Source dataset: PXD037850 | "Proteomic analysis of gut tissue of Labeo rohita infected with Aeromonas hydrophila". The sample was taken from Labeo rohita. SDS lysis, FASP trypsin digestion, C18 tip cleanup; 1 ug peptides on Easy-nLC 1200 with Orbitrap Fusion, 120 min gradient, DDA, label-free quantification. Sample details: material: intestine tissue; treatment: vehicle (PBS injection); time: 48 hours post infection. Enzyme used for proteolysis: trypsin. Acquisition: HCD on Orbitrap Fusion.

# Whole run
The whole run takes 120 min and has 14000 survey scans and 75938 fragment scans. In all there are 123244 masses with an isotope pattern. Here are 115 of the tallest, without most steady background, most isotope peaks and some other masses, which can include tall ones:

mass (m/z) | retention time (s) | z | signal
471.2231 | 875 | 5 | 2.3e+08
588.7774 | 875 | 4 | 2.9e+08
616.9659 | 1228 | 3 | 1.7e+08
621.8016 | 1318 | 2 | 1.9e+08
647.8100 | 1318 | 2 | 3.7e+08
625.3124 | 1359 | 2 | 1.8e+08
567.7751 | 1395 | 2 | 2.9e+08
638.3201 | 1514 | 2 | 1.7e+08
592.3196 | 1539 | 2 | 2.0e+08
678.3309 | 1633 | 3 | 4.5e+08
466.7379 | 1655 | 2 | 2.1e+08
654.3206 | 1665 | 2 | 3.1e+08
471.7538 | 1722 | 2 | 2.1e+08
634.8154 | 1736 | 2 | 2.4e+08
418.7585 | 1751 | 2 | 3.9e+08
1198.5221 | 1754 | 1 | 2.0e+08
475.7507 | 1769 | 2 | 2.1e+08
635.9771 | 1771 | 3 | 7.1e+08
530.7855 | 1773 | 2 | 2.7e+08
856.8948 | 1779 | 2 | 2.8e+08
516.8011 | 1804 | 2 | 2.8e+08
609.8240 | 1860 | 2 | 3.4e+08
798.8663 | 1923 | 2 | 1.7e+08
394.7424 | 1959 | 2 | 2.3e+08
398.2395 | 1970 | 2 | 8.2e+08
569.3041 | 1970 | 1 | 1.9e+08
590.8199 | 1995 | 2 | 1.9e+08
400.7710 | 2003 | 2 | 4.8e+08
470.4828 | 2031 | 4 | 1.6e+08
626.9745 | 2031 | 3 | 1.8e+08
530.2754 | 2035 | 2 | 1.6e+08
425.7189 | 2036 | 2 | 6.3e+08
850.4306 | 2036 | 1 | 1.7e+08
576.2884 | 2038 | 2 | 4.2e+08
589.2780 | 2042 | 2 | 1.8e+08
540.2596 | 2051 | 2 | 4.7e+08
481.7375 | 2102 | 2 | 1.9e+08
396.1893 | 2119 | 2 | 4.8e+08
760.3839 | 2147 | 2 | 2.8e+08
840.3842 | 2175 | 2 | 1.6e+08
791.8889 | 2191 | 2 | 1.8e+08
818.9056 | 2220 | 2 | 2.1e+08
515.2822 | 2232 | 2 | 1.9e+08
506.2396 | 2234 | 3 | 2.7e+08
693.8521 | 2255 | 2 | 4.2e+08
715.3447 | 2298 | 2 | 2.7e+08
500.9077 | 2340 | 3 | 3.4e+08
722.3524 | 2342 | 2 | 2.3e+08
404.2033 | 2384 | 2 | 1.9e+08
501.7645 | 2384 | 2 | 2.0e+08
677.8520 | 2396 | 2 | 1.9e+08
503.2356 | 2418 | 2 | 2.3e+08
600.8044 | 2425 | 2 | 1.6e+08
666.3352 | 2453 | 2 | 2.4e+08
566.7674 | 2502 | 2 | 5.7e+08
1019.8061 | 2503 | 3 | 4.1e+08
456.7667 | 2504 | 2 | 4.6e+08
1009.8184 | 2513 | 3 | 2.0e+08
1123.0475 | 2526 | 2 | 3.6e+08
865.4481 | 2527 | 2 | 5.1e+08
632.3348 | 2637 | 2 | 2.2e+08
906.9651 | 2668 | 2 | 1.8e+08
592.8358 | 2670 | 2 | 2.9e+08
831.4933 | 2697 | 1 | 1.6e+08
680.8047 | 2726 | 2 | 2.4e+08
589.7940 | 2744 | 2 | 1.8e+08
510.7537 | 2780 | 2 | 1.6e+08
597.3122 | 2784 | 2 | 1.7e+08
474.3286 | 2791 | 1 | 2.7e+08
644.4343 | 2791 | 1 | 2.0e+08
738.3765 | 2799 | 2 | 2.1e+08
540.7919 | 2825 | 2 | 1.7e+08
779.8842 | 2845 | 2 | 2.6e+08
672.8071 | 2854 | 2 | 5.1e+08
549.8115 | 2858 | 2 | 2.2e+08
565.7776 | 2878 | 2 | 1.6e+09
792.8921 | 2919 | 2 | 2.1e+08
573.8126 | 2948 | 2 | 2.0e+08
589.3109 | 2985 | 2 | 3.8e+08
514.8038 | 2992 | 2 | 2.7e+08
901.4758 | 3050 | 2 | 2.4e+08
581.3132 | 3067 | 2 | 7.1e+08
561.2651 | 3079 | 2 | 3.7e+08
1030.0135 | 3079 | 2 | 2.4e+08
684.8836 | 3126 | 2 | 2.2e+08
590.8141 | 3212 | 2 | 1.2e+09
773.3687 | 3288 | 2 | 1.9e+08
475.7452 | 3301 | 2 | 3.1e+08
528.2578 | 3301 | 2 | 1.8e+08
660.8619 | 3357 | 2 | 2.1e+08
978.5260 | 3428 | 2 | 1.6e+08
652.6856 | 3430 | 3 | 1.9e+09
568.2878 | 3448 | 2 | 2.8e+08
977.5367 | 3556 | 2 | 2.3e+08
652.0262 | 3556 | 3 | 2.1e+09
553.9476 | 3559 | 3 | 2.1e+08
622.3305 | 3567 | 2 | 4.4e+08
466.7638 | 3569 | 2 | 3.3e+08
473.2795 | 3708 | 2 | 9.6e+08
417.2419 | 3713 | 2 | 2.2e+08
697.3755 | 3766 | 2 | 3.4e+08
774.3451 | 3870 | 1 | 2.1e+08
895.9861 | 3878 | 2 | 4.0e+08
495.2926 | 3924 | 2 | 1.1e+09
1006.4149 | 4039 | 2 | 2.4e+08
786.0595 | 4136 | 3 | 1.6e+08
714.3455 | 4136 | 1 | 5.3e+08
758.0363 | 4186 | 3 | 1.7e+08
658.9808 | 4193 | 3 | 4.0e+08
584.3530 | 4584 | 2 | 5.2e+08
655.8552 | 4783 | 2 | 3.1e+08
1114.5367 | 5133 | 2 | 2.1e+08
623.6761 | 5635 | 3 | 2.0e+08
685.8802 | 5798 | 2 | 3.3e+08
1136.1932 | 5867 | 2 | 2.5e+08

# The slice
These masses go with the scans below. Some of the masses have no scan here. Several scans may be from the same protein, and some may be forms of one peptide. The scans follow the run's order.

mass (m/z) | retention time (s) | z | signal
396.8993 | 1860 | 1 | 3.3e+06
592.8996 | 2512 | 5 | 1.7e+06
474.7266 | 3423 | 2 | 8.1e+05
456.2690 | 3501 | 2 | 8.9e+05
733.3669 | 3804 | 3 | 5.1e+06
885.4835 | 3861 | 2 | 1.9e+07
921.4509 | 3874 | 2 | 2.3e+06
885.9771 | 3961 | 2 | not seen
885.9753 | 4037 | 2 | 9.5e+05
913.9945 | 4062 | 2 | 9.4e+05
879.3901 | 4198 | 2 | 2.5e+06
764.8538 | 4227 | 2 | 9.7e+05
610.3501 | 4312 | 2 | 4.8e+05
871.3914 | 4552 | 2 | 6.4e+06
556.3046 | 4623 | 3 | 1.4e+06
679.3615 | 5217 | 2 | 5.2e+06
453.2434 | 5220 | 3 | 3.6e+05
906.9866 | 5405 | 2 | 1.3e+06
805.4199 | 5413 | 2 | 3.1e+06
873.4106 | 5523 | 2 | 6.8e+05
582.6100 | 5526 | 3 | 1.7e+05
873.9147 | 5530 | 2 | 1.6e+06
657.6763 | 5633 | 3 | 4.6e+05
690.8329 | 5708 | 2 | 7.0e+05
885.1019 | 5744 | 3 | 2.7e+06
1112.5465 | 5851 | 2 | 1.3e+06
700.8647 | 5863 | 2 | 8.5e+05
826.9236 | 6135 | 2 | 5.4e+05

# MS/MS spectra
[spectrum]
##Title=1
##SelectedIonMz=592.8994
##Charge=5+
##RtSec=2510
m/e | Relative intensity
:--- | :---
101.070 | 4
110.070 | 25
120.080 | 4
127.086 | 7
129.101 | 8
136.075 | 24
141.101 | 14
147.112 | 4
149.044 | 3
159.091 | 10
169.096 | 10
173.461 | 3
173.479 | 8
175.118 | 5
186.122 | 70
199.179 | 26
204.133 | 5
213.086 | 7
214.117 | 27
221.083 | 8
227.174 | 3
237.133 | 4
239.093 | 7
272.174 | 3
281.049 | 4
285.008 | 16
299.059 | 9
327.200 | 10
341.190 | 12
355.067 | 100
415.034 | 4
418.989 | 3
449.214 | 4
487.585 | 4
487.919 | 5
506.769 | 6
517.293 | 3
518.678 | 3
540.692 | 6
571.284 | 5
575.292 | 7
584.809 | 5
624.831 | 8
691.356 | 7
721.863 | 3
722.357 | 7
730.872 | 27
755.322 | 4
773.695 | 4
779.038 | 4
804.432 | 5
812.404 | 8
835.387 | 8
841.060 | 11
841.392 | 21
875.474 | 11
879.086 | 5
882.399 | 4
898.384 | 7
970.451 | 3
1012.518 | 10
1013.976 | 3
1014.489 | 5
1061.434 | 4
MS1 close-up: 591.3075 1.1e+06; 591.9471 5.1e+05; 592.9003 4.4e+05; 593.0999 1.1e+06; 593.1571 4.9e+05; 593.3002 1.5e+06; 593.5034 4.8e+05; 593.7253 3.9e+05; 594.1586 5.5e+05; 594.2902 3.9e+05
Peptide candidates: {"NVIIWGNHSSTQYPDVHHAIVNHHGK": "99%"}
Protein: Malate dehydrogenase (ROHU_011259, A0A498LUN9)
Ion assignments: immonium Q 101.070; immonium H 110.070; y1-18 129.101; immonium Y 136.075; y1 147.112; immonium W 159.091; a2 186.122; int. II-28 199.179; y2 204.133; int. PD 213.086; b2 214.117; int. II 227.174; int. VH 237.133; b3 327.200; y3 341.190; y13^3+ 487.585; y13^3+ isotope 487.919; y9^2+ 506.769; y10^2+ 575.292; y11^2+ 624.831; y6 691.356; y13-18^2+ 721.863; y13-17^2+ 722.357; y13^2+ 730.872; y21^3+ 779.038; y7 804.432; y14^2+ 812.404; y22^3+ 841.060; y22^3+ isotope 841.392; y8 875.474; y9 1012.518; y18^2+ 1013.976

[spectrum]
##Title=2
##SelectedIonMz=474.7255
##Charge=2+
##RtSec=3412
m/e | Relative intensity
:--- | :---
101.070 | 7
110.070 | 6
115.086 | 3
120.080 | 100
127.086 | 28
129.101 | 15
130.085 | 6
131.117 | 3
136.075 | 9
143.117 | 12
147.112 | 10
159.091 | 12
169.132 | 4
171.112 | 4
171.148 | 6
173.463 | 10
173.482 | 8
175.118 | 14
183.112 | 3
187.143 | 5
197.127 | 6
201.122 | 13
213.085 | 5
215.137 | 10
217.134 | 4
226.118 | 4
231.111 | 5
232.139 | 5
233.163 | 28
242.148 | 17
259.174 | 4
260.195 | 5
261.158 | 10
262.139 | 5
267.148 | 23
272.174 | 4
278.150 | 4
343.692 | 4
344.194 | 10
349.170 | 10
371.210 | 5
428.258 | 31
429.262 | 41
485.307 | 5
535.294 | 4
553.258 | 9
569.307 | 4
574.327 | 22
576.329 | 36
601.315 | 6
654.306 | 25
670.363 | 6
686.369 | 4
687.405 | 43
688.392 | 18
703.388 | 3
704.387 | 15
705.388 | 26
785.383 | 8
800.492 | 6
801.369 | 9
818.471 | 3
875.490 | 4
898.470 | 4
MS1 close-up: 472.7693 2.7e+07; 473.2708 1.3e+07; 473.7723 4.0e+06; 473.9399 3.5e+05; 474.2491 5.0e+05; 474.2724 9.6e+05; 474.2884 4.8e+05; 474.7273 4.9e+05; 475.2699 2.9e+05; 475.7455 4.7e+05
Peptide candidates: {"FFTGFSDK": "99%"}
Protein: a variant or close relative of UDP-glucuronosyltransferase 1A1 (H4Q32_008146, A0ABQ8MCU2)
Ion assignments: immonium F 120.080; y1-18 129.101; y1-17 130.085; y1 147.112; y2 262.139; a2 267.148; y3 349.170; y5 553.258; y6 654.306; y7 801.369

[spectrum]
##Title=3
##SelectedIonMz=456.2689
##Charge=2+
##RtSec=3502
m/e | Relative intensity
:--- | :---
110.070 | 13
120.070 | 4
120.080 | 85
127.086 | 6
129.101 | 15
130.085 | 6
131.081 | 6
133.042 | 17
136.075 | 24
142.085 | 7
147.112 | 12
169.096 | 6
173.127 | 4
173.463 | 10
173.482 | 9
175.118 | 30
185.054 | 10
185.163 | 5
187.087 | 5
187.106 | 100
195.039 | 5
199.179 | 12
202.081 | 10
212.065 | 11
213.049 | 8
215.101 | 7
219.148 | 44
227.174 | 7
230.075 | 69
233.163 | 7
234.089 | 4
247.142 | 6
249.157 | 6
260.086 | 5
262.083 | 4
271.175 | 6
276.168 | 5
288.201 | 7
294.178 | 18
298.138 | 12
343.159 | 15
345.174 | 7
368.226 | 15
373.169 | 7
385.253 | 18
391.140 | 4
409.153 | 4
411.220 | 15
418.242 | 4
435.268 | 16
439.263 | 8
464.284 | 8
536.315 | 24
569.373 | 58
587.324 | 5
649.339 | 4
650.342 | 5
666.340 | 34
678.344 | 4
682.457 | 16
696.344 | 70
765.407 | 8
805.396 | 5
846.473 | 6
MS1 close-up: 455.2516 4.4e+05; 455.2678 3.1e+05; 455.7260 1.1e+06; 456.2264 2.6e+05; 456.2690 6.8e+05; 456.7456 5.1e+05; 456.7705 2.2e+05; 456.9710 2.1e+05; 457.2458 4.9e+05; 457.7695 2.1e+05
Peptide candidates: {"DNLIAPLR": "99%"}
Protein: ER membrane protein complex subunit 1 (H4Q32_015797, A0ABQ8LGF8)
Ion assignments: y1 175.118; a2 202.081; b2-18 212.065; b2-17 213.049; b2 230.075; y2-17 271.175; y2 288.201; b3 343.159; y3-17 368.226; y3 385.253; y4-17 439.263; y5 569.373; y6 682.457

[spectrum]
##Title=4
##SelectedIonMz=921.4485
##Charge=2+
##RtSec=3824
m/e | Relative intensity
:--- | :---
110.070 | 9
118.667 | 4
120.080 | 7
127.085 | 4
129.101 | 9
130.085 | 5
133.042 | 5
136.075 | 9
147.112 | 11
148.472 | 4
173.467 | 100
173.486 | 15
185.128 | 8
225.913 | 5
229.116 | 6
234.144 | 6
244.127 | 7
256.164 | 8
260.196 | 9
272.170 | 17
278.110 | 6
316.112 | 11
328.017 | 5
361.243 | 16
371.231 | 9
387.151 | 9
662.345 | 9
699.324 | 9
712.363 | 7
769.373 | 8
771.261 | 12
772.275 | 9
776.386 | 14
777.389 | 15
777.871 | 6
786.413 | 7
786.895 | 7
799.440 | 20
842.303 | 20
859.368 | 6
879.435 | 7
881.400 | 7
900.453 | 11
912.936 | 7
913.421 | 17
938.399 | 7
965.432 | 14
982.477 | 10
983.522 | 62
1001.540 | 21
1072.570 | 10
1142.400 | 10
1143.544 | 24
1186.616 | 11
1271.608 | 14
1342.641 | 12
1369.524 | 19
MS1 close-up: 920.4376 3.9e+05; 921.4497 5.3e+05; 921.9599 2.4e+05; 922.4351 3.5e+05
Peptide candidates: {"LDEAAAQC[Carbamidomethyl]PSPPSFVPR": "90%"}
Protein: a variant or close relative of UDP-glucuronosyltransferase 1A1 (H4Q32_008146, A0ABQ8MCU2)
Ion assignments: immonium F 120.080; immonium C(cam) 133.042; b2 229.116; y2 272.170; int. DEA 316.112; b7 699.324; y7 799.440; b9-18 938.399; y9 983.522; y10 1143.544; y11 1271.608; y12 1342.641

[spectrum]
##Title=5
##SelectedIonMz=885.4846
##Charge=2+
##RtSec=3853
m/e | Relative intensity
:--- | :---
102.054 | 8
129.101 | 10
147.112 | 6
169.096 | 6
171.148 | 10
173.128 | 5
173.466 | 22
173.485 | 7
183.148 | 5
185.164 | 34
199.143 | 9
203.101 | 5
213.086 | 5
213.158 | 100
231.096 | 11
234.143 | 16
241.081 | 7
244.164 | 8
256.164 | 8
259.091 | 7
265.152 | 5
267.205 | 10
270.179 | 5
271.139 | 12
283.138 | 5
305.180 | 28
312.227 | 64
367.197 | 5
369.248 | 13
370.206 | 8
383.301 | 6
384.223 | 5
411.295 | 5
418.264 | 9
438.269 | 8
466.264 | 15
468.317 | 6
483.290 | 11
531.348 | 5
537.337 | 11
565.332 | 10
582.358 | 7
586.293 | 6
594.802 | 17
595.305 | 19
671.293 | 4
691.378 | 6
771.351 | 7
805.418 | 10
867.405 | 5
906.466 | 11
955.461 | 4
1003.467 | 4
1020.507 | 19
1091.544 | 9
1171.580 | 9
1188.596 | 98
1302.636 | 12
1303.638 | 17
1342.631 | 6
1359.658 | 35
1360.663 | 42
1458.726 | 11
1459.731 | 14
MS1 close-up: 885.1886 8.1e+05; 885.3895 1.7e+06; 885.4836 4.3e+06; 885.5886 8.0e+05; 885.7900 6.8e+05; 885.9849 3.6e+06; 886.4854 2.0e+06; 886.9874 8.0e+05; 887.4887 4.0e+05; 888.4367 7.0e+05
Peptide candidates: {"VLVVGNPANTNC[Carbamidomethyl]LIASK": "99%"}
Protein: Malate dehydrogenase (ROHU_011259, A0A498LUN9)
Ion assignments: y1-18 129.101; y1 147.112; int. PA 169.096; int. VV-28 171.148; a2 185.164; int. VV 199.143; b2 213.158; y2 234.143; int. VVG 256.164; int. VGN 271.139; int. NPA 283.138; y3 305.180; b3 312.227; int. LVVG 369.248; int. VVGN 370.206; a4 383.301; b4 411.295; y4 418.264; b5 468.317; y5 531.348; b6-17 565.332; b6 582.358; y11-17^2+ 586.293; y11^2+ 594.802; y11^2+ isotope 595.305; y6 691.378; y7 805.418; y8 906.466; y9 1020.507; y10 1091.544; y11-17 1171.580; y11 1188.596; y12 1302.636; y12 isotope 1303.638; y13-17 1342.631; y13 1359.658; y13 isotope 1360.663; y14 1458.726; y14 isotope 1459.731

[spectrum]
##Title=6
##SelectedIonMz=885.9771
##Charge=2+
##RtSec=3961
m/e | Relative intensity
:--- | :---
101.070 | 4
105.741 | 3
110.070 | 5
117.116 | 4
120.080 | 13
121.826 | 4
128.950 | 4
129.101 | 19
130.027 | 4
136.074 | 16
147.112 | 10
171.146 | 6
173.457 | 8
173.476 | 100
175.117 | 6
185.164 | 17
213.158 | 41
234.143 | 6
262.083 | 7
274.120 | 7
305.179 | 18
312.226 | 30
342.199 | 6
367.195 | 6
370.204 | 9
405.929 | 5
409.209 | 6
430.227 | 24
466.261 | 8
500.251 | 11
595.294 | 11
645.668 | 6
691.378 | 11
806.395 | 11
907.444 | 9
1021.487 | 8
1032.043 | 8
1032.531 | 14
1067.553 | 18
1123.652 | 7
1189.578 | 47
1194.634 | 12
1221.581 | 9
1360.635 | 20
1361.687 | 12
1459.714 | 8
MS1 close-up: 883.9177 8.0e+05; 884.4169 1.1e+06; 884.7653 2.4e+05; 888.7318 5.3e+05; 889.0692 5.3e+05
Compared with scan 5, the neutral mass is about 0.98 Da heavier. Recurring here: that scan's b2, b3, y1, y2, y3 and y6. Shifted by that mass, divided by the ion's charge: scan 5's y7 to 806.395, y8 to 907.444, y9 to 1021.487, y11 to 1189.578, y11^2+ to 595.294.
Peptide candidates: {"VLVVGNPANTN[Deamidated]C[Carbamidomethyl]LIASK": "98%"}
Protein: Malate dehydrogenase (ROHU_011259, A0A498LUN9)
Ion assignments: y1-18 129.101; y1 147.112; a2 185.164; b2 213.158; y2 234.143; y3 305.179; b3 312.226; int. VVGN 370.204; y11^2+ 595.294; y6 691.378; y7 806.395; y8 907.444; y9 1021.487; y11 1189.578; y13 1360.635; y14 1459.714

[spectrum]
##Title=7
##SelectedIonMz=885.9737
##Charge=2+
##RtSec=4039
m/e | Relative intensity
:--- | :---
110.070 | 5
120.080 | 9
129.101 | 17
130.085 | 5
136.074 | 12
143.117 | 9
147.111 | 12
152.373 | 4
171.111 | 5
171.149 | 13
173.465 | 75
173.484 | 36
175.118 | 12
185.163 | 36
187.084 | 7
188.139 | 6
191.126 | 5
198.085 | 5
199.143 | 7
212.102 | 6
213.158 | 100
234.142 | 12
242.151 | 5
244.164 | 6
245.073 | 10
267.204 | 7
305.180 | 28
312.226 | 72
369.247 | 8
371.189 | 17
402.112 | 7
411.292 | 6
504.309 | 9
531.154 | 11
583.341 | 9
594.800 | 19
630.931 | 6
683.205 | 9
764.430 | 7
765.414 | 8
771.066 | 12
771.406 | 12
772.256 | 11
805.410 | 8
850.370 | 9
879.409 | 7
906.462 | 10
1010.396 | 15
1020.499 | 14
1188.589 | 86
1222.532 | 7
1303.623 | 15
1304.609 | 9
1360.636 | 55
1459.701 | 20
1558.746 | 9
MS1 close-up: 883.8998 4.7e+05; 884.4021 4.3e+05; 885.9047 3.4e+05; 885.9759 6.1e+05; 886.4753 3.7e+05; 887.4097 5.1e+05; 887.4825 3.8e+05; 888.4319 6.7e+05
The same precursor as scan 6. A modification may sit on another residue here, which would move the fragments between the two sites. The peaks in common include scan 6's b2, b3, y1, y2, y3, y13 and y14.
Peptide candidates: {"VLVVGN[Deamidated]PANTNC[Carbamidomethyl]LIASK": "99%"}
Protein: Malate dehydrogenase (ROHU_011259, A0A498LUN9)
Ion assignments: y1-18 129.101; y1-17 130.085; y1 147.111; int. VV-28 171.149; a2 185.163; int. VV 199.143; b2 213.158; y2 234.142; y3 305.180; b3 312.226; int. LVVG 369.247; int. VVGN[Deamidated] 371.189; b4 411.292; b6 583.341; y11^2+ 594.800; y7 805.410; y8 906.462; y9 1020.499; y11 1188.589; y12 1303.623; y13 1360.636; y14 1459.701

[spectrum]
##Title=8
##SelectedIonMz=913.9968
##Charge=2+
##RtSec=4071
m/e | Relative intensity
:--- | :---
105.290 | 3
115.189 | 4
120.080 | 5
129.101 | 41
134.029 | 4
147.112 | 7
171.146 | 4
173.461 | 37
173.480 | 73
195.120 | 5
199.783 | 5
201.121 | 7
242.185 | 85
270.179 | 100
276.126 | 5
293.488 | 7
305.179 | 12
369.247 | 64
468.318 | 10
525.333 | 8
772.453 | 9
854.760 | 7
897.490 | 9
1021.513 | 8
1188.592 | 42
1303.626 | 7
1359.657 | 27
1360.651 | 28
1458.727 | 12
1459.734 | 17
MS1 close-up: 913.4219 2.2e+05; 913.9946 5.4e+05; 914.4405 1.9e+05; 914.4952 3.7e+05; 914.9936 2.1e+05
Peptide candidates: {"[Carbamidomethyl]-VLVVGNPANTNC[Carbamidomethyl]LIASK": "40%", "something else": "60%"}
Protein: Malate dehydrogenase (ROHU_011259, A0A498LUN9), if the peptide is right
Ion assignments: a1 129.101; y1 147.112; a2 242.185; b2 270.179; y3 305.179; b3 369.247; b4 468.318; b5 525.333; y11 1188.592; y13 1359.657; y13 isotope 1360.651; y14 1458.727; y14 isotope 1459.734

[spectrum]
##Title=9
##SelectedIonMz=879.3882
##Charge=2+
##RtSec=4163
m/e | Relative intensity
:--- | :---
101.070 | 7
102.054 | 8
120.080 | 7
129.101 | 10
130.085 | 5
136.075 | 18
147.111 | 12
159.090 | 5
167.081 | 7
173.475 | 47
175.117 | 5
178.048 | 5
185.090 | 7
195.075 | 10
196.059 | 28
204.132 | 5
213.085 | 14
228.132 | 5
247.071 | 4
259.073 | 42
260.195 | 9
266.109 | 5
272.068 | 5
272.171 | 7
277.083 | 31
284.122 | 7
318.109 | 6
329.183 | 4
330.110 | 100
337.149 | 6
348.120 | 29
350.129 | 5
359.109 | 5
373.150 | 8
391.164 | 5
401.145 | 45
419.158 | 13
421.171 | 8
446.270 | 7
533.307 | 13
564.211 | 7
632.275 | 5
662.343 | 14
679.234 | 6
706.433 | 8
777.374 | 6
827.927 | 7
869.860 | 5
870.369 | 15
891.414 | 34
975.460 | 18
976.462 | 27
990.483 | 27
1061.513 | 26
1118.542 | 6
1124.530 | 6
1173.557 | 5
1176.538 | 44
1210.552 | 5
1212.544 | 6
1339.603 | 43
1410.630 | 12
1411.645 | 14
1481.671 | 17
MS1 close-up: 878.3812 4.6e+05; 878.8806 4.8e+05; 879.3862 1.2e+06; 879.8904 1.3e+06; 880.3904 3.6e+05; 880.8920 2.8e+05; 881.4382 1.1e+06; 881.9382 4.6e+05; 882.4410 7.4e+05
Peptide candidates: {"EM[Oxidation]AAYDAVNDESWLK": "99%"}
Protein: Malate dehydrogenase (ROHU_011259, A0A498LUN9)
Ion assignments: a1 102.054; y1-18 129.101; y1-17 130.085; immonium Y 136.075; y1 147.111; immonium W 159.090; b2-64 213.085; b2-18 259.073; y2 260.195; b2 277.083; b3-64 284.122; b3-18 330.110; b3 348.120; int. AYD 350.129; a4 391.164; b4-18 401.145; b4 419.158; int. AAYD 421.171; y3 446.270; y4 533.307; b5-18 564.211; y5 662.343; b6-18 679.234; y6 777.374; prec-18^2+ 870.369; y7 891.414; y8 990.483; y9 1061.513; y10 1176.538; y11 1339.603; y12 1410.630; y12 isotope 1411.645; y13 1481.671

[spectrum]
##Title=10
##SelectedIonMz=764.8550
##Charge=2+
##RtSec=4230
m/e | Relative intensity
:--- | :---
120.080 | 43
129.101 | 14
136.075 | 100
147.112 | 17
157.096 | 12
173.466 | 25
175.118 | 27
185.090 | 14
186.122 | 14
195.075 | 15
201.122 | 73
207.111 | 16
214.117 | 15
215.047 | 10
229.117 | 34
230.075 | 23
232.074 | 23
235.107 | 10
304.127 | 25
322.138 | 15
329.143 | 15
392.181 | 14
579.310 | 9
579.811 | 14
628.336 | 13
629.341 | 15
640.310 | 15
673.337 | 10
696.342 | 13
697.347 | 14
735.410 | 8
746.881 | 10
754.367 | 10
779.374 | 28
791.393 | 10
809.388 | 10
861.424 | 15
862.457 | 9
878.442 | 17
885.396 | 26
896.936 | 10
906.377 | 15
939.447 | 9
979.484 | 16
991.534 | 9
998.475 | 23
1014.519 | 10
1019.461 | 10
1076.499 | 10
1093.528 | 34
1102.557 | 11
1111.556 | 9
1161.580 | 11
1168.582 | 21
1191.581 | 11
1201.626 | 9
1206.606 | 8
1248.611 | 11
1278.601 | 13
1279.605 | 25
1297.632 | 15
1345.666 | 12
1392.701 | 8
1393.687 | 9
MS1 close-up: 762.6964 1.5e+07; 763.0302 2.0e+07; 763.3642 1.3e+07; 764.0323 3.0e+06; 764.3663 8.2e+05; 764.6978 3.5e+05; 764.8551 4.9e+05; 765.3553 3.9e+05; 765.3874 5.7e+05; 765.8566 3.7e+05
Peptide candidates: {"AC[Carbamidomethyl]EGLLYDESLMK": "99%"}
Protein: UDP-glucuronosyltransferase 1A1 (H4Q32_008146, A0ABQ8MCU2)
Ion assignments: y1-18 129.101; immonium Y 136.075; y1 147.112; b2 232.074; int. LYD 392.181; y11-18^2+ 640.310; y7 885.396; y8 998.475; y9 1111.556; y10 1168.582; y11-18 1279.605; y11 1297.632

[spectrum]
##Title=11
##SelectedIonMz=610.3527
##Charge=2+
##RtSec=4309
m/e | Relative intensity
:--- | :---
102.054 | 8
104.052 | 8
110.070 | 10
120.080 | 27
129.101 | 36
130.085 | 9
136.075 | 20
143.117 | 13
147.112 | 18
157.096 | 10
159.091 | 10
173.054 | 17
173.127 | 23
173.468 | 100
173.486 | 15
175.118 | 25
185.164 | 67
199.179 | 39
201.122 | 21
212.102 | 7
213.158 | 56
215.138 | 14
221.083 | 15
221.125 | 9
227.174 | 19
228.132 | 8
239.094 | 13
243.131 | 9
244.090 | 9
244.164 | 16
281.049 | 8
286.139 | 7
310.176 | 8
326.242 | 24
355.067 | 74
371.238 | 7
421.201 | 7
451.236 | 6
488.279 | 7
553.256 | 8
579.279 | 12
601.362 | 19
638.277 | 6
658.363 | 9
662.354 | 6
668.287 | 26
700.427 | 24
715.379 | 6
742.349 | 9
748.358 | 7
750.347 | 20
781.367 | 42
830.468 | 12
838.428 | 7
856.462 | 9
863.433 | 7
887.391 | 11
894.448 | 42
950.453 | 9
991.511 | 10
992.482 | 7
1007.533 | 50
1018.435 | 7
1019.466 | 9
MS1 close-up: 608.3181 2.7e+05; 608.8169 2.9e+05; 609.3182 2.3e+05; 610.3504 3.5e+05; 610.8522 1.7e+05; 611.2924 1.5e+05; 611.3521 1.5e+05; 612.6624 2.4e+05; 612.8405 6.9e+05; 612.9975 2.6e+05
Peptide candidates: {"VLLLIDDQYK": "99%"}
Protein: ER membrane protein complex subunit 1 (H4Q32_015797, A0ABQ8LGF8)
Ion assignments: y1-18 129.101; y1-17 130.085; immonium Y 136.075; y1 147.112; a2 185.164; b2 213.158; y2 310.176; b3 326.242; y3-17 421.201; y4 553.256; y5 668.287; y6 781.367; y7 894.448; y8 1007.533
Probably co-isolated: HQTFLDLNPTMGVPVR [z=3] - y1 175.118; y3 371.238; y6 658.363; b6 742.349; y8 856.462

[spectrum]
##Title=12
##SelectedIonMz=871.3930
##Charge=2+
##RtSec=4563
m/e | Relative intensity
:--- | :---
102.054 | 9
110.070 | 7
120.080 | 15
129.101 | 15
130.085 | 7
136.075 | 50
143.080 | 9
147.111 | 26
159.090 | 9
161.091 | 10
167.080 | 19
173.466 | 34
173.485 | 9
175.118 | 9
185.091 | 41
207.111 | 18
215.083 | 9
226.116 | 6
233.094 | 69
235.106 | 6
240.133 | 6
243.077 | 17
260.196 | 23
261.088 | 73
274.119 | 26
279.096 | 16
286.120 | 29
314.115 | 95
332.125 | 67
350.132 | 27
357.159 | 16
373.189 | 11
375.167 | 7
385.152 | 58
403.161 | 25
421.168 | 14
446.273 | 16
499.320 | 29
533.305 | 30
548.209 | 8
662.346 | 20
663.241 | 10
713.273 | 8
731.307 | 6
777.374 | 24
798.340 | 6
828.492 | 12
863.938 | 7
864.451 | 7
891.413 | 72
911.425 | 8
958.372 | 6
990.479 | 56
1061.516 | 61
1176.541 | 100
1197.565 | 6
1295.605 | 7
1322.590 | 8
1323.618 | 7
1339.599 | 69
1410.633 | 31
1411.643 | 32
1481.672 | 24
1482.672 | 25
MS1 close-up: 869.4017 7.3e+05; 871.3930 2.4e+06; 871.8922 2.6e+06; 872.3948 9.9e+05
Compared with scan 9, this peptide measures about 15.99 Da lighter. The peaks in common include scan 9's y6, y7, y8, y9, y10, y11, y12 and y13. Shifted by that mass: that scan's b2 to 261.088, b3 to 332.125, b4 to 403.161.
Peptide candidates: {"EMAAYDAVNDESWLK": "99%"}
Protein: Malate dehydrogenase (ROHU_011259, A0A498LUN9)
Ion assignments: a1 102.054; y1-18 129.101; y1-17 130.085; immonium Y 136.075; int. AA 143.080; y1 147.111; immonium W 159.090; int. AY-28 207.111; a2 233.094; int. AY 235.106; b2-18 243.077; y2 260.196; b2 261.088; int. MAA 274.119; int. YD 279.096; b3-18 314.115; b3 332.125; int. AYD 350.132; a4 375.167; b4-18 385.152; b4 403.161; int. AAYD 421.168; y3 446.273; y4 533.305; b5-18 548.209; y5 662.346; b6-18 663.241; y6 777.374; y7 891.413; y8 990.479; y9 1061.516; y10 1176.541; y11-17 1322.590; y11 1339.599; y12 1410.633; y12 isotope 1411.643; y13 1481.672; y13 isotope 1482.672

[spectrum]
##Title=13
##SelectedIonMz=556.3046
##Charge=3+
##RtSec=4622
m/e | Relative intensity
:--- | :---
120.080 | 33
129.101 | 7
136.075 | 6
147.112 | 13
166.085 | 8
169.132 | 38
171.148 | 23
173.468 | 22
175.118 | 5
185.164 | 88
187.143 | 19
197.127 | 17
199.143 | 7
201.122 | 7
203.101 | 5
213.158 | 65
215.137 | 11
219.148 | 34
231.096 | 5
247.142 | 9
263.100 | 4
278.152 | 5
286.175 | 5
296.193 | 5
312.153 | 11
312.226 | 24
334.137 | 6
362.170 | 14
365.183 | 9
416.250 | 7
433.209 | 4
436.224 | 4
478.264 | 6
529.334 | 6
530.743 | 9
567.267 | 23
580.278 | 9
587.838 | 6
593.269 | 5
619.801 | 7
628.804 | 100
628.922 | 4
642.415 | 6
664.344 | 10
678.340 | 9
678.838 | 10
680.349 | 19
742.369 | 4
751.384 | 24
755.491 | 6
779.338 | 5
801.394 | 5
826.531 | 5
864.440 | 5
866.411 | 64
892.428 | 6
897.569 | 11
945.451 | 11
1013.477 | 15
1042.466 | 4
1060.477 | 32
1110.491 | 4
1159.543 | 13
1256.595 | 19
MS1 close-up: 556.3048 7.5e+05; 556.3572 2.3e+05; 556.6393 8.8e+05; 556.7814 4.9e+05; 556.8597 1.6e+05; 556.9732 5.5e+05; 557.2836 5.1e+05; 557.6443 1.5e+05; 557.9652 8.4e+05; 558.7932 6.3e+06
Peptide candidates: {"VLVVPVDGSHWLSMK": "99%"}
Protein: UDP-glucuronosyltransferase 1A1 (H4Q32_008146, A0ABQ8MCU2)
Ion assignments: y1-18 129.101; y1 147.112; int. VP-28 169.132; int. VV-28 171.148; a2 185.164; int. VP 197.127; int. VV 199.143; int. LS 201.122; b2 213.158; y2 278.152; int. VVP 296.193; int. PVD 312.153; b3 312.226; y3 365.183; y4 478.264; y9^2+ 530.743; y10^2+ 580.278; y11-18^2+ 619.801; y11^2+ 628.804; y5 664.344; y12^2+ 678.340; y12^2+ isotope 678.838; y6 801.394; y8 945.451; y9-18 1042.466; y9 1060.477; y10 1159.543; y11 1256.595

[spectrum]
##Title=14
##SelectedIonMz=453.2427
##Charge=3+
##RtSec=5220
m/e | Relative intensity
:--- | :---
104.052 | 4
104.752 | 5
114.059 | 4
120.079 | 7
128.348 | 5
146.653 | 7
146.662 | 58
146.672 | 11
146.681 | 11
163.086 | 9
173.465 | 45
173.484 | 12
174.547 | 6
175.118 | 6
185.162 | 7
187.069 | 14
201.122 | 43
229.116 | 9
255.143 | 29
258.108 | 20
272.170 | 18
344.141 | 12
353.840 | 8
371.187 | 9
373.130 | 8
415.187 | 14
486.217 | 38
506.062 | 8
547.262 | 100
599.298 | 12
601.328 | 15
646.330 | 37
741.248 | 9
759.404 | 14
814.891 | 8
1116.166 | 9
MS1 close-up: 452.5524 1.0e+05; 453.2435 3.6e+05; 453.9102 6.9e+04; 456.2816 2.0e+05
Peptide candidates: {"DLDAAILVGSMPR": "99%"}
Protein: Malate dehydrogenase (ROHU_011259, A0A498LUN9)
Ion assignments: immonium M 104.052; y1 175.118; int. DA 187.069; a2 201.122; b2 229.116; y2-17 255.143; int. DAA 258.108; y2 272.170; b3 344.141; int. LDAA 371.187; b5 486.217; y5 547.262; b6 599.298; y6 646.330; y7 759.404

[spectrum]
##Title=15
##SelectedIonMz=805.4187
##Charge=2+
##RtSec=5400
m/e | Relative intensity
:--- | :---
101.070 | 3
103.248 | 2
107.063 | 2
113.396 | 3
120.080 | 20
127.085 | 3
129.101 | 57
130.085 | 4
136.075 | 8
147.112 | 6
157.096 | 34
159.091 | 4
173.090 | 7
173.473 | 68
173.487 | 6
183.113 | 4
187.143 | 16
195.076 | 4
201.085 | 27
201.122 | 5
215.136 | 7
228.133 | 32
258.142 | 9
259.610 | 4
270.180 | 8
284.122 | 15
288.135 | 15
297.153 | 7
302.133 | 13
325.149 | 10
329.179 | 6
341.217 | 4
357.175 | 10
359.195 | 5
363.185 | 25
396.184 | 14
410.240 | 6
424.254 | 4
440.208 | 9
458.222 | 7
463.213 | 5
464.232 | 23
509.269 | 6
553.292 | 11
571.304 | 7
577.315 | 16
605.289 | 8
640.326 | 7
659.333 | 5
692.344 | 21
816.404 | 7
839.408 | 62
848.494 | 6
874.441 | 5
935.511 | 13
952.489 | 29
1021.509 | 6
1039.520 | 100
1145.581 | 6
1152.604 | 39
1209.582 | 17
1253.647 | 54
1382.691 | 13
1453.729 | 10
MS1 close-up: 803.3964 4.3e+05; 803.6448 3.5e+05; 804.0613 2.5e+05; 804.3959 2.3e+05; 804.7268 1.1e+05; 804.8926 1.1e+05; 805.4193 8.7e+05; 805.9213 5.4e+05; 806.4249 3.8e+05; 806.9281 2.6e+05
Peptide candidates: {"GVAETLSIFDLTSEK": "99%"}
Protein: UDP-glucuronosyltransferase 1A1 (H4Q32_008146, A0ABQ8MCU2)
Ion assignments: immonium F 120.080; a2 129.101; y1-17 130.085; y1 147.112; b2 157.096; int. AE-28 173.090; int. LS-18 183.113; int. TL-28 187.143; int. AE 201.085; int. LS 201.122; int. TL 215.136; b3 228.133; y2-18 258.142; int. AET-18 284.122; int. AET 302.133; a4 329.179; b4 357.175; y3 363.185; b5-18 440.208; b5 458.222; int. SIFD 463.213; y4 464.232; b6-18 553.292; b6 571.304; y5 577.315; b7-18 640.326; y6 692.344; y7 839.408; y8 952.489; y9-18 1021.509; y9 1039.520; y10 1152.604; y11 1253.647; y12 1382.691; y13 1453.729

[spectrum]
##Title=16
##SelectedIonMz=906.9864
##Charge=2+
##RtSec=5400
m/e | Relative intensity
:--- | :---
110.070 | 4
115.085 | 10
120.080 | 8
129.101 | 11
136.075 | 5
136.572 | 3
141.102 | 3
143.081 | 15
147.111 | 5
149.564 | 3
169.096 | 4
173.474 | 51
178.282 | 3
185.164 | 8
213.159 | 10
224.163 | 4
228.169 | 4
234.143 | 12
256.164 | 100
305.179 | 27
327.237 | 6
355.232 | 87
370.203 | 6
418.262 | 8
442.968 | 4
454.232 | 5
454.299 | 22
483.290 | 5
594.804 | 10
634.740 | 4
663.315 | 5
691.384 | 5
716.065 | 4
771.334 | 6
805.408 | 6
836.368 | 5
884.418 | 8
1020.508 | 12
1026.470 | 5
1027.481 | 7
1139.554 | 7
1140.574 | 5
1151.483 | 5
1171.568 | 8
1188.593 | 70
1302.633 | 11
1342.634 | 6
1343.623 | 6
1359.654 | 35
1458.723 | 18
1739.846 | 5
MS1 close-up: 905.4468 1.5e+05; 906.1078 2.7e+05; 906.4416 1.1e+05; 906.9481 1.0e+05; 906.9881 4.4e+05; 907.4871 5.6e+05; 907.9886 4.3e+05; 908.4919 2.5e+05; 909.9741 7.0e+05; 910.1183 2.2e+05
Against scan 5, the neutral mass is about 43.00 Da heavier. Shared peaks include that scan's y4, y7, y9, y11, y11^2+, y12, y13 and y14. Shifted by that mass: scan 5's b2 to 256.164, b3 to 355.232, b4 to 454.299.
Peptide candidates: {"[Carbamyl]-VLVVGNPANTNC[Carbamidomethyl]LIASK": "85%", "something else": "15%"}
Protein: Malate dehydrogenase (ROHU_011259, A0A498LUN9)
Ion assignments: a1 115.085; y1-18 129.101; int. PA-28 141.102; b1 143.081; y1 147.111; int. PA 169.096; int. LV-28 185.164; int. LV 213.159; a2 228.169; y2 234.143; b2 256.164; y3 305.179; a3 327.237; b3 355.232; int. VVGN 370.203; y4 418.262; b4 454.299; y11^2+ 594.804; y7 805.408; y9 1020.508; y11-17 1171.568; y11 1188.593; y12 1302.633; y13-17 1342.634; y13 1359.654; y14 1458.723

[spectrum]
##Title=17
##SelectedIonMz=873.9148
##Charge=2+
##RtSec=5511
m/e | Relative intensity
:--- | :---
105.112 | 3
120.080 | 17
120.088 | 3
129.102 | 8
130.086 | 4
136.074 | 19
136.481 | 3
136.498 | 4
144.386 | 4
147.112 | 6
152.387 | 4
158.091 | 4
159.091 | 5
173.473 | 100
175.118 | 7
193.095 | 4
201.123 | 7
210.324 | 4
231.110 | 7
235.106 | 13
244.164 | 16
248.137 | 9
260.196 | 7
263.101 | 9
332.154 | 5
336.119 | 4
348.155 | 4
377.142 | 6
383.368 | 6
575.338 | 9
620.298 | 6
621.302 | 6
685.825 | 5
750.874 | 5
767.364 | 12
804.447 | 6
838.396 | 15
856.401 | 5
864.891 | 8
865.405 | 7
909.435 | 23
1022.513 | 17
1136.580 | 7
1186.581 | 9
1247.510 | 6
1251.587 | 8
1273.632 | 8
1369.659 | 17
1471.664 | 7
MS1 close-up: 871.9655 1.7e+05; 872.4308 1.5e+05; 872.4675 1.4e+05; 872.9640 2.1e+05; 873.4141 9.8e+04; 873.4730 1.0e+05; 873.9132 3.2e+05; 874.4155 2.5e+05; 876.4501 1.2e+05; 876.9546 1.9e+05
Peptide candidates: {"DFNPSYLAAFATSGER picked at isotope +1": "99%"}
Protein: ER membrane protein complex subunit 1 (H4Q32_015797, A0ABQ8LGF8)
Ion assignments: immonium F 120.080; immonium Y 136.074; y1-17 158.091; y1 175.118; a2 235.106; b2 263.101; int. PSY 348.155; b3 377.142; y6 620.298; y6 isotope 621.302; y7 767.364; y8 838.396; prec-17^2+ 864.891; y9 909.435; y10 1022.513; y13 1369.659

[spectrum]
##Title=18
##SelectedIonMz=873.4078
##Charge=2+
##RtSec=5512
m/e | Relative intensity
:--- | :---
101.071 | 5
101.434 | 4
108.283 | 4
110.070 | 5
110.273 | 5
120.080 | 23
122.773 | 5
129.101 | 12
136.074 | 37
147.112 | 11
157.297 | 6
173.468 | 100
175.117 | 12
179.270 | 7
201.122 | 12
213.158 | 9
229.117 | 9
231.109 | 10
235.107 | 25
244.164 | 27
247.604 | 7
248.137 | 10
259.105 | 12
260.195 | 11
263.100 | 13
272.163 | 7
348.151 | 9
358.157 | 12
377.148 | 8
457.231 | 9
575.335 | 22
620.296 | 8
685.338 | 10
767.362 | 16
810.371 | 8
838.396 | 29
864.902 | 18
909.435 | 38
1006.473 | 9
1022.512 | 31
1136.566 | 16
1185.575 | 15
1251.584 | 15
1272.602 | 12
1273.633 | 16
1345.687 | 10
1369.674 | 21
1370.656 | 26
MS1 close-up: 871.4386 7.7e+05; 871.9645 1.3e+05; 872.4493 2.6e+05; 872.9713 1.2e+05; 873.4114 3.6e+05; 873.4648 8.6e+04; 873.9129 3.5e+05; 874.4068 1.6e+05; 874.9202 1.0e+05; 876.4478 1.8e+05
Peptide candidates: {"DFNPSYLAAFATSGER": "99%"}
Protein: ER membrane protein complex subunit 1 (H4Q32_015797, A0ABQ8LGF8)
Ion assignments: immonium F 120.080; immonium Y 136.074; y1 175.117; a2 235.107; b2 263.100; int. PSY 348.151; b3 377.148; y6 620.296; y13^2+ 685.338; y7 767.362; y8 838.396; prec-17^2+ 864.902; y9 909.435; y10 1022.512; y11 1185.575; y12 1272.602; y13 1369.674

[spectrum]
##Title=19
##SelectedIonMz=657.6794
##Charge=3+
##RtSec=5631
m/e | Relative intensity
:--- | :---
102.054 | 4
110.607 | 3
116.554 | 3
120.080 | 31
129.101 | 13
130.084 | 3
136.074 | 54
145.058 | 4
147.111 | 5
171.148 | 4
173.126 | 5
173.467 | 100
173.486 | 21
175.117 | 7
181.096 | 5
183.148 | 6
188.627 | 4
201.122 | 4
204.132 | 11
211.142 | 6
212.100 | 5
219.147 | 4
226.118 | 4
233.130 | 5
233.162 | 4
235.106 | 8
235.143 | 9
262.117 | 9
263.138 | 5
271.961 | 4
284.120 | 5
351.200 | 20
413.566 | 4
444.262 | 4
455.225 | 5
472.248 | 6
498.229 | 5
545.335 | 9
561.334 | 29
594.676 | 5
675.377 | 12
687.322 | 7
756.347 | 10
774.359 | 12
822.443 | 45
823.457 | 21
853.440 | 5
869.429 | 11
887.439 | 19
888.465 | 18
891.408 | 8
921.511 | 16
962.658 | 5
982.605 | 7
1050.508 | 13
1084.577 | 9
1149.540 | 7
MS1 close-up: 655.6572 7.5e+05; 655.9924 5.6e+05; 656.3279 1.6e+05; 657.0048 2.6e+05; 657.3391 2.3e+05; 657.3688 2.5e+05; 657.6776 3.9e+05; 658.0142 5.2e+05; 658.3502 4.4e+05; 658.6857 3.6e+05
Peptide candidates: {"DKDTGLGSLYVFNPIFGK": "99%"}
Protein: ER membrane protein complex subunit 1 (H4Q32_015797, A0ABQ8LGF8)
Ion assignments: immonium F 120.080; y1-18 129.101; y1-17 130.084; immonium Y 136.074; int. GS 145.058; y1 147.111; int. SL-28 173.126; int. PI-28 183.148; int. SL 201.122; y2 204.132; int. PI 211.142; int. NP 212.100; b2-18 226.118; int. YV-28 235.143; int. FN 262.117; int. YV 263.138; y3 351.200; int. FNPI 472.248; y5 561.334; y6 675.377; b7 687.322; b8-18 756.347; b8 774.359; y7 822.443; b9-18 869.429; b9 887.439; y8 921.511; b10 1050.508; y9 1084.577

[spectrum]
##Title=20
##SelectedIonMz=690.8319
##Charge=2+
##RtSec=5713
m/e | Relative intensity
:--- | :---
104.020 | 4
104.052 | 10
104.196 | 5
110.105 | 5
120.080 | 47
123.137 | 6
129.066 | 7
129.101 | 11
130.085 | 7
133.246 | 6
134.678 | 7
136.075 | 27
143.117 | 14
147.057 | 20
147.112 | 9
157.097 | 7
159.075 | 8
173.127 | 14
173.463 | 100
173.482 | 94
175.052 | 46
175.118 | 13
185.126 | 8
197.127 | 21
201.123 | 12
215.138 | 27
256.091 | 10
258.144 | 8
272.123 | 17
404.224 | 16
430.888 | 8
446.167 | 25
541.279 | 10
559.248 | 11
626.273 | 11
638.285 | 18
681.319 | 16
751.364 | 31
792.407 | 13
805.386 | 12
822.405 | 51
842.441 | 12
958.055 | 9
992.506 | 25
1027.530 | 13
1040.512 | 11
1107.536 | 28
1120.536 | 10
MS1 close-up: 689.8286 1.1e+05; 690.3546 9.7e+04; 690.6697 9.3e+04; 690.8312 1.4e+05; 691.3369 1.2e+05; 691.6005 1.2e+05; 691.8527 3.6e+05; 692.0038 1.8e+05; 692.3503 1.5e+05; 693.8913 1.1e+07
Peptide candidates: {"[Carbamyl]-MVDGLAINDFSR": "90%"}
Protein: Malate dehydrogenase (ROHU_011259, A0A498LUN9)
Ion assignments: immonium M 104.052; immonium F 120.080; a1 147.057; b1 175.052; y1 175.118; int. VDG 272.123; b4 446.167; b5 559.248; y5 638.285; y6 751.364; y7-17 805.386; y7 822.405; y9 992.506; y10 1107.536

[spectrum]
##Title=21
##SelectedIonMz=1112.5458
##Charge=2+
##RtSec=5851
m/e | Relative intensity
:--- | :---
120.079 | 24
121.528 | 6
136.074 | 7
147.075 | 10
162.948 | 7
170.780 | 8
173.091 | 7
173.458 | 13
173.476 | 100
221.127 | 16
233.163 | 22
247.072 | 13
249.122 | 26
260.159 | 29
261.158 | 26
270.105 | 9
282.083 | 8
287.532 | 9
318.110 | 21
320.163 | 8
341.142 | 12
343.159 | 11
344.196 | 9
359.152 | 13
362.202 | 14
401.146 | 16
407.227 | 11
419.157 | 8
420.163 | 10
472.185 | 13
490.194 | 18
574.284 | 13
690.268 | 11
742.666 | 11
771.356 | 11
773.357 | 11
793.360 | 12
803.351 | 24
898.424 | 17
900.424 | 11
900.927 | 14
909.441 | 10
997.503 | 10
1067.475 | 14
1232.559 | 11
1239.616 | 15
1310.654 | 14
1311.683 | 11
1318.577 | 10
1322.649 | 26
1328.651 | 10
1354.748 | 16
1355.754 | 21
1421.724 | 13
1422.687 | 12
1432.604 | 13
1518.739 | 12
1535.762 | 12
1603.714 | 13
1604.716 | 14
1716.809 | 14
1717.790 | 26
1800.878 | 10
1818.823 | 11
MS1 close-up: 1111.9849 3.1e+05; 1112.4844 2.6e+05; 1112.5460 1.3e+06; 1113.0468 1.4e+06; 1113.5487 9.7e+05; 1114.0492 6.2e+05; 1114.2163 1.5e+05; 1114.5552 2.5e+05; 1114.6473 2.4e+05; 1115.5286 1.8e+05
Peptide candidates: {"MDATAAELVEERDTALTFLGA": "99%"}
Protein: Malate dehydrogenase (ROHU_011259, A0A498LUN9)
Ion assignments: immonium F 120.079; y2 147.075; b2 247.072; y3 260.159; b3 318.110; int. DATA 359.152; b4-18 401.146; y4 407.227; b4 419.157; b5-18 472.185; b5 490.194; b7 690.268; b15-18^2+ 793.360; b8 803.351; b17-18^2+ 900.424; b17-17^2+ 900.927; b17^2+ 909.441; y12 1322.649; y13 1421.724; b15 1603.714; b15 isotope 1604.716; b16 1716.809

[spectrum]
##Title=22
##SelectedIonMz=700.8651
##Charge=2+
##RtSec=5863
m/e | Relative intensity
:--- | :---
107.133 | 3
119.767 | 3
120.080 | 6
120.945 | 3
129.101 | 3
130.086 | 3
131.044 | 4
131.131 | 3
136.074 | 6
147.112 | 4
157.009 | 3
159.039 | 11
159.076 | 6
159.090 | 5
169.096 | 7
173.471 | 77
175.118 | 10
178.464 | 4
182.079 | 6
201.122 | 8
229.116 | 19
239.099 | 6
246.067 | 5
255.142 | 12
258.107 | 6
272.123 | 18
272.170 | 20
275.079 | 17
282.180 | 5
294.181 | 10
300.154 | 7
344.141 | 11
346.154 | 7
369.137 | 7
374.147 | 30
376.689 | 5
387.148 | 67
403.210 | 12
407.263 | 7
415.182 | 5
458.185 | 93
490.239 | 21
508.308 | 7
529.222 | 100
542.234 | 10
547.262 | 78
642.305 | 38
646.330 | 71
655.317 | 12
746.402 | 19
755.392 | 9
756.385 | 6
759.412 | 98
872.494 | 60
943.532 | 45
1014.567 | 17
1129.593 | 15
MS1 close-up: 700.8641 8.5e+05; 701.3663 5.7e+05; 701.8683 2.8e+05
Against scan 14, this peptide measures about 43.01 Da heavier. Shared peaks include scan 14's y1, y2, y5, y6 and y7. Moved by the same mass: scan 14's b2 to 272.123, b3 to 387.148, b5 to 529.222, b6 to 642.305.
Peptide candidates: {"[Carbamyl]-DLDAAILVGSMPR": "90%"}
Protein: Malate dehydrogenase (ROHU_011259, A0A498LUN9)
Ion assignments: a1 131.044; b1 159.039; y1 175.118; int. LD-28 201.122; int. LD 229.116; y2-17 255.142; int. DAA 258.107; b2 272.123; y2 272.170; int. LDA 300.154; b3-18 369.137; b3 387.148; y3 403.210; b4 458.185; y4 490.239; b5 529.222; y5 547.262; b6 642.305; y6 646.330; b7 755.392; y7 759.412; y8 872.494; y9 943.532; y10 1014.567; y11 1129.593

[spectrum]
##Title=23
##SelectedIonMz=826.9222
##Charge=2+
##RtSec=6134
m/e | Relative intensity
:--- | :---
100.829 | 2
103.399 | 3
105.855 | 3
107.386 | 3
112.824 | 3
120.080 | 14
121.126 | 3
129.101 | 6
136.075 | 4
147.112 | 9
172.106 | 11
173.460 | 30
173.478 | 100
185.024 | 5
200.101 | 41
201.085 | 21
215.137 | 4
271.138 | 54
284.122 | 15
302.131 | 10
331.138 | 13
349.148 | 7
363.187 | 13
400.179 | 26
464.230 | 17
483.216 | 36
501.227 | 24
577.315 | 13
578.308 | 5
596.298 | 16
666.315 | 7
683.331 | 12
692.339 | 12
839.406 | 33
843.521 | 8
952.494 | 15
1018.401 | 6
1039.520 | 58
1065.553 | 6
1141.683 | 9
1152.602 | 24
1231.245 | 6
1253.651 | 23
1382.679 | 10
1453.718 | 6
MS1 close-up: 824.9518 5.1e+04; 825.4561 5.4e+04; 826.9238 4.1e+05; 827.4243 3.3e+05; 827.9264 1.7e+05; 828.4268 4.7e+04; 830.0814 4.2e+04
Relative to scan 15, the neutral mass is about 43.01 Da heavier. Shared peaks include scan 15's y6, y7, y8, y9, y10, y11, y12 and y13. Moved by the same mass: scan 15's b2 to 200.101, b3 to 271.138, b4 to 400.179, b5 to 501.227.
Peptide candidates: {"[Carbamyl]-GVAETLSIFDLTSEK": "90%"}
Protein: UDP-glucuronosyltransferase 1A1 (H4Q32_008146, A0ABQ8MCU2)
Ion assignments: immonium F 120.080; y1-18 129.101; y1 147.112; a2 172.106; b2 200.101; int. AE 201.085; int. TL 215.137; b3 271.138; int. AET-18 284.122; int. AET 302.131; y3 363.187; b4 400.179; y4 464.230; b5-18 483.216; b5 501.227; y5 577.315; b6-18 596.298; b7-18 683.331; y6 692.339; y7 839.406; y8 952.494; y9 1039.520; y10 1152.602; y11 1253.651; y12 1382.679; y13 1453.718

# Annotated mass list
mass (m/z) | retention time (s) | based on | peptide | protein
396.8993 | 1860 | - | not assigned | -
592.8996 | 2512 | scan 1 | NVIIWGNHSSTQYPDVHHAIVNHHGK | Malate dehydrogenase (A0A498LUN9)
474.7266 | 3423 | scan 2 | FFTGFSDK | a variant or close relative of UDP-glucuronosyltransferase 1A1 (A0ABQ8MCU2)
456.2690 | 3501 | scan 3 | DNLIAPLR | ER membrane protein complex subunit 1 (A0ABQ8LGF8)
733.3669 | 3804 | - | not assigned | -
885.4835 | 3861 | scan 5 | VLVVGNPANTNC[Carbamidomethyl]LIASK | Malate dehydrogenase (A0A498LUN9)
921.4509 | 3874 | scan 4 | LDEAAAQC[Carbamidomethyl]PSPPSFVPR | a variant or close relative of UDP-glucuronosyltransferase 1A1 (A0ABQ8MCU2)
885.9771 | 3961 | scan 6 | VLVVGNPANTN[Deamidated]C[Carbamidomethyl]LIASK | Malate dehydrogenase (A0A498LUN9)
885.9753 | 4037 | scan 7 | VLVVGN[Deamidated]PANTNC[Carbamidomethyl]LIASK | Malate dehydrogenase (A0A498LUN9)
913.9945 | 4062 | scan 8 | [Carbamidomethyl]-VLVVGNPANTNC[Carbamidomethyl]LIASK (only a guess) | Malate dehydrogenase (A0A498LUN9), if the peptide is right
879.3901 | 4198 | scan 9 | EM[Oxidation]AAYDAVNDESWLK | Malate dehydrogenase (A0A498LUN9)
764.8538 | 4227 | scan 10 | AC[Carbamidomethyl]EGLLYDESLMK | UDP-glucuronosyltransferase 1A1 (A0ABQ8MCU2)
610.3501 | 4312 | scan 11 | VLLLIDDQYK | ER membrane protein complex subunit 1 (A0ABQ8LGF8)
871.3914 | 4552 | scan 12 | EMAAYDAVNDESWLK | Malate dehydrogenase (A0A498LUN9)
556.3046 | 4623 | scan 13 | VLVVPVDGSHWLSMK | UDP-glucuronosyltransferase 1A1 (A0ABQ8MCU2)
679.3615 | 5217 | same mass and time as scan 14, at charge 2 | DLDAAILVGSMPR | Malate dehydrogenase (A0A498LUN9)
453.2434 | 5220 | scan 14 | DLDAAILVGSMPR | Malate dehydrogenase (A0A498LUN9)
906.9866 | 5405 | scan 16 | [Carbamyl]-VLVVGNPANTNC[Carbamidomethyl]LIASK | Malate dehydrogenase (A0A498LUN9)
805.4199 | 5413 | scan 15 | GVAETLSIFDLTSEK | UDP-glucuronosyltransferase 1A1 (A0ABQ8MCU2)
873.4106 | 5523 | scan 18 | DFNPSYLAAFATSGER | ER membrane protein complex subunit 1 (A0ABQ8LGF8)
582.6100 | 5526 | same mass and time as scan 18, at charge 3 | DFNPSYLAAFATSGER | ER membrane protein complex subunit 1 (A0ABQ8LGF8)
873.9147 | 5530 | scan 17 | DFNPSYLAAFATSGER picked at isotope +1 | ER membrane protein complex subunit 1 (A0ABQ8LGF8)
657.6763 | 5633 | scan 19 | DKDTGLGSLYVFNPIFGK | ER membrane protein complex subunit 1 (A0ABQ8LGF8)
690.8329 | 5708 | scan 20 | [Carbamyl]-MVDGLAINDFSR | Malate dehydrogenase (A0A498LUN9)
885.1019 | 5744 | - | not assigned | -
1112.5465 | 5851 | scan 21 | MDATAAELVEERDTALTFLGA | Malate dehydrogenase (A0A498LUN9)
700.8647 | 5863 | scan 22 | [Carbamyl]-DLDAAILVGSMPR | Malate dehydrogenase (A0A498LUN9)
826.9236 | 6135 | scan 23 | [Carbamyl]-GVAETLSIFDLTSEK | UDP-glucuronosyltransferase 1A1 (A0ABQ8MCU2)

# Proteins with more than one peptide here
- Scans 1, 5, 6, 7, 9, 12, 14, 16, 20, 21 and 22: 6 peptides of Malate dehydrogenase (ROHU_011259, A0A498LUN9). These scans cover residues 80-92, 126-142, 180-220, 299-310 and 313-333 of its 333 residues. Scan 8 may belong here too.
- Scans 2, 4, 10, 13, 15 and 23: 5 peptides of UDP-glucuronosyltransferase 1A1 (H4Q32_008146, A0ABQ8MCU2) or of its close relatives.
- Scans 3, 11, 17, 18 and 19: 4 peptides of ER membrane protein complex subunit 1 (H4Q32_015797, A0ABQ8LGF8). These scans cover residues 286-309, 541-558 and 587-596 of its 941 residues.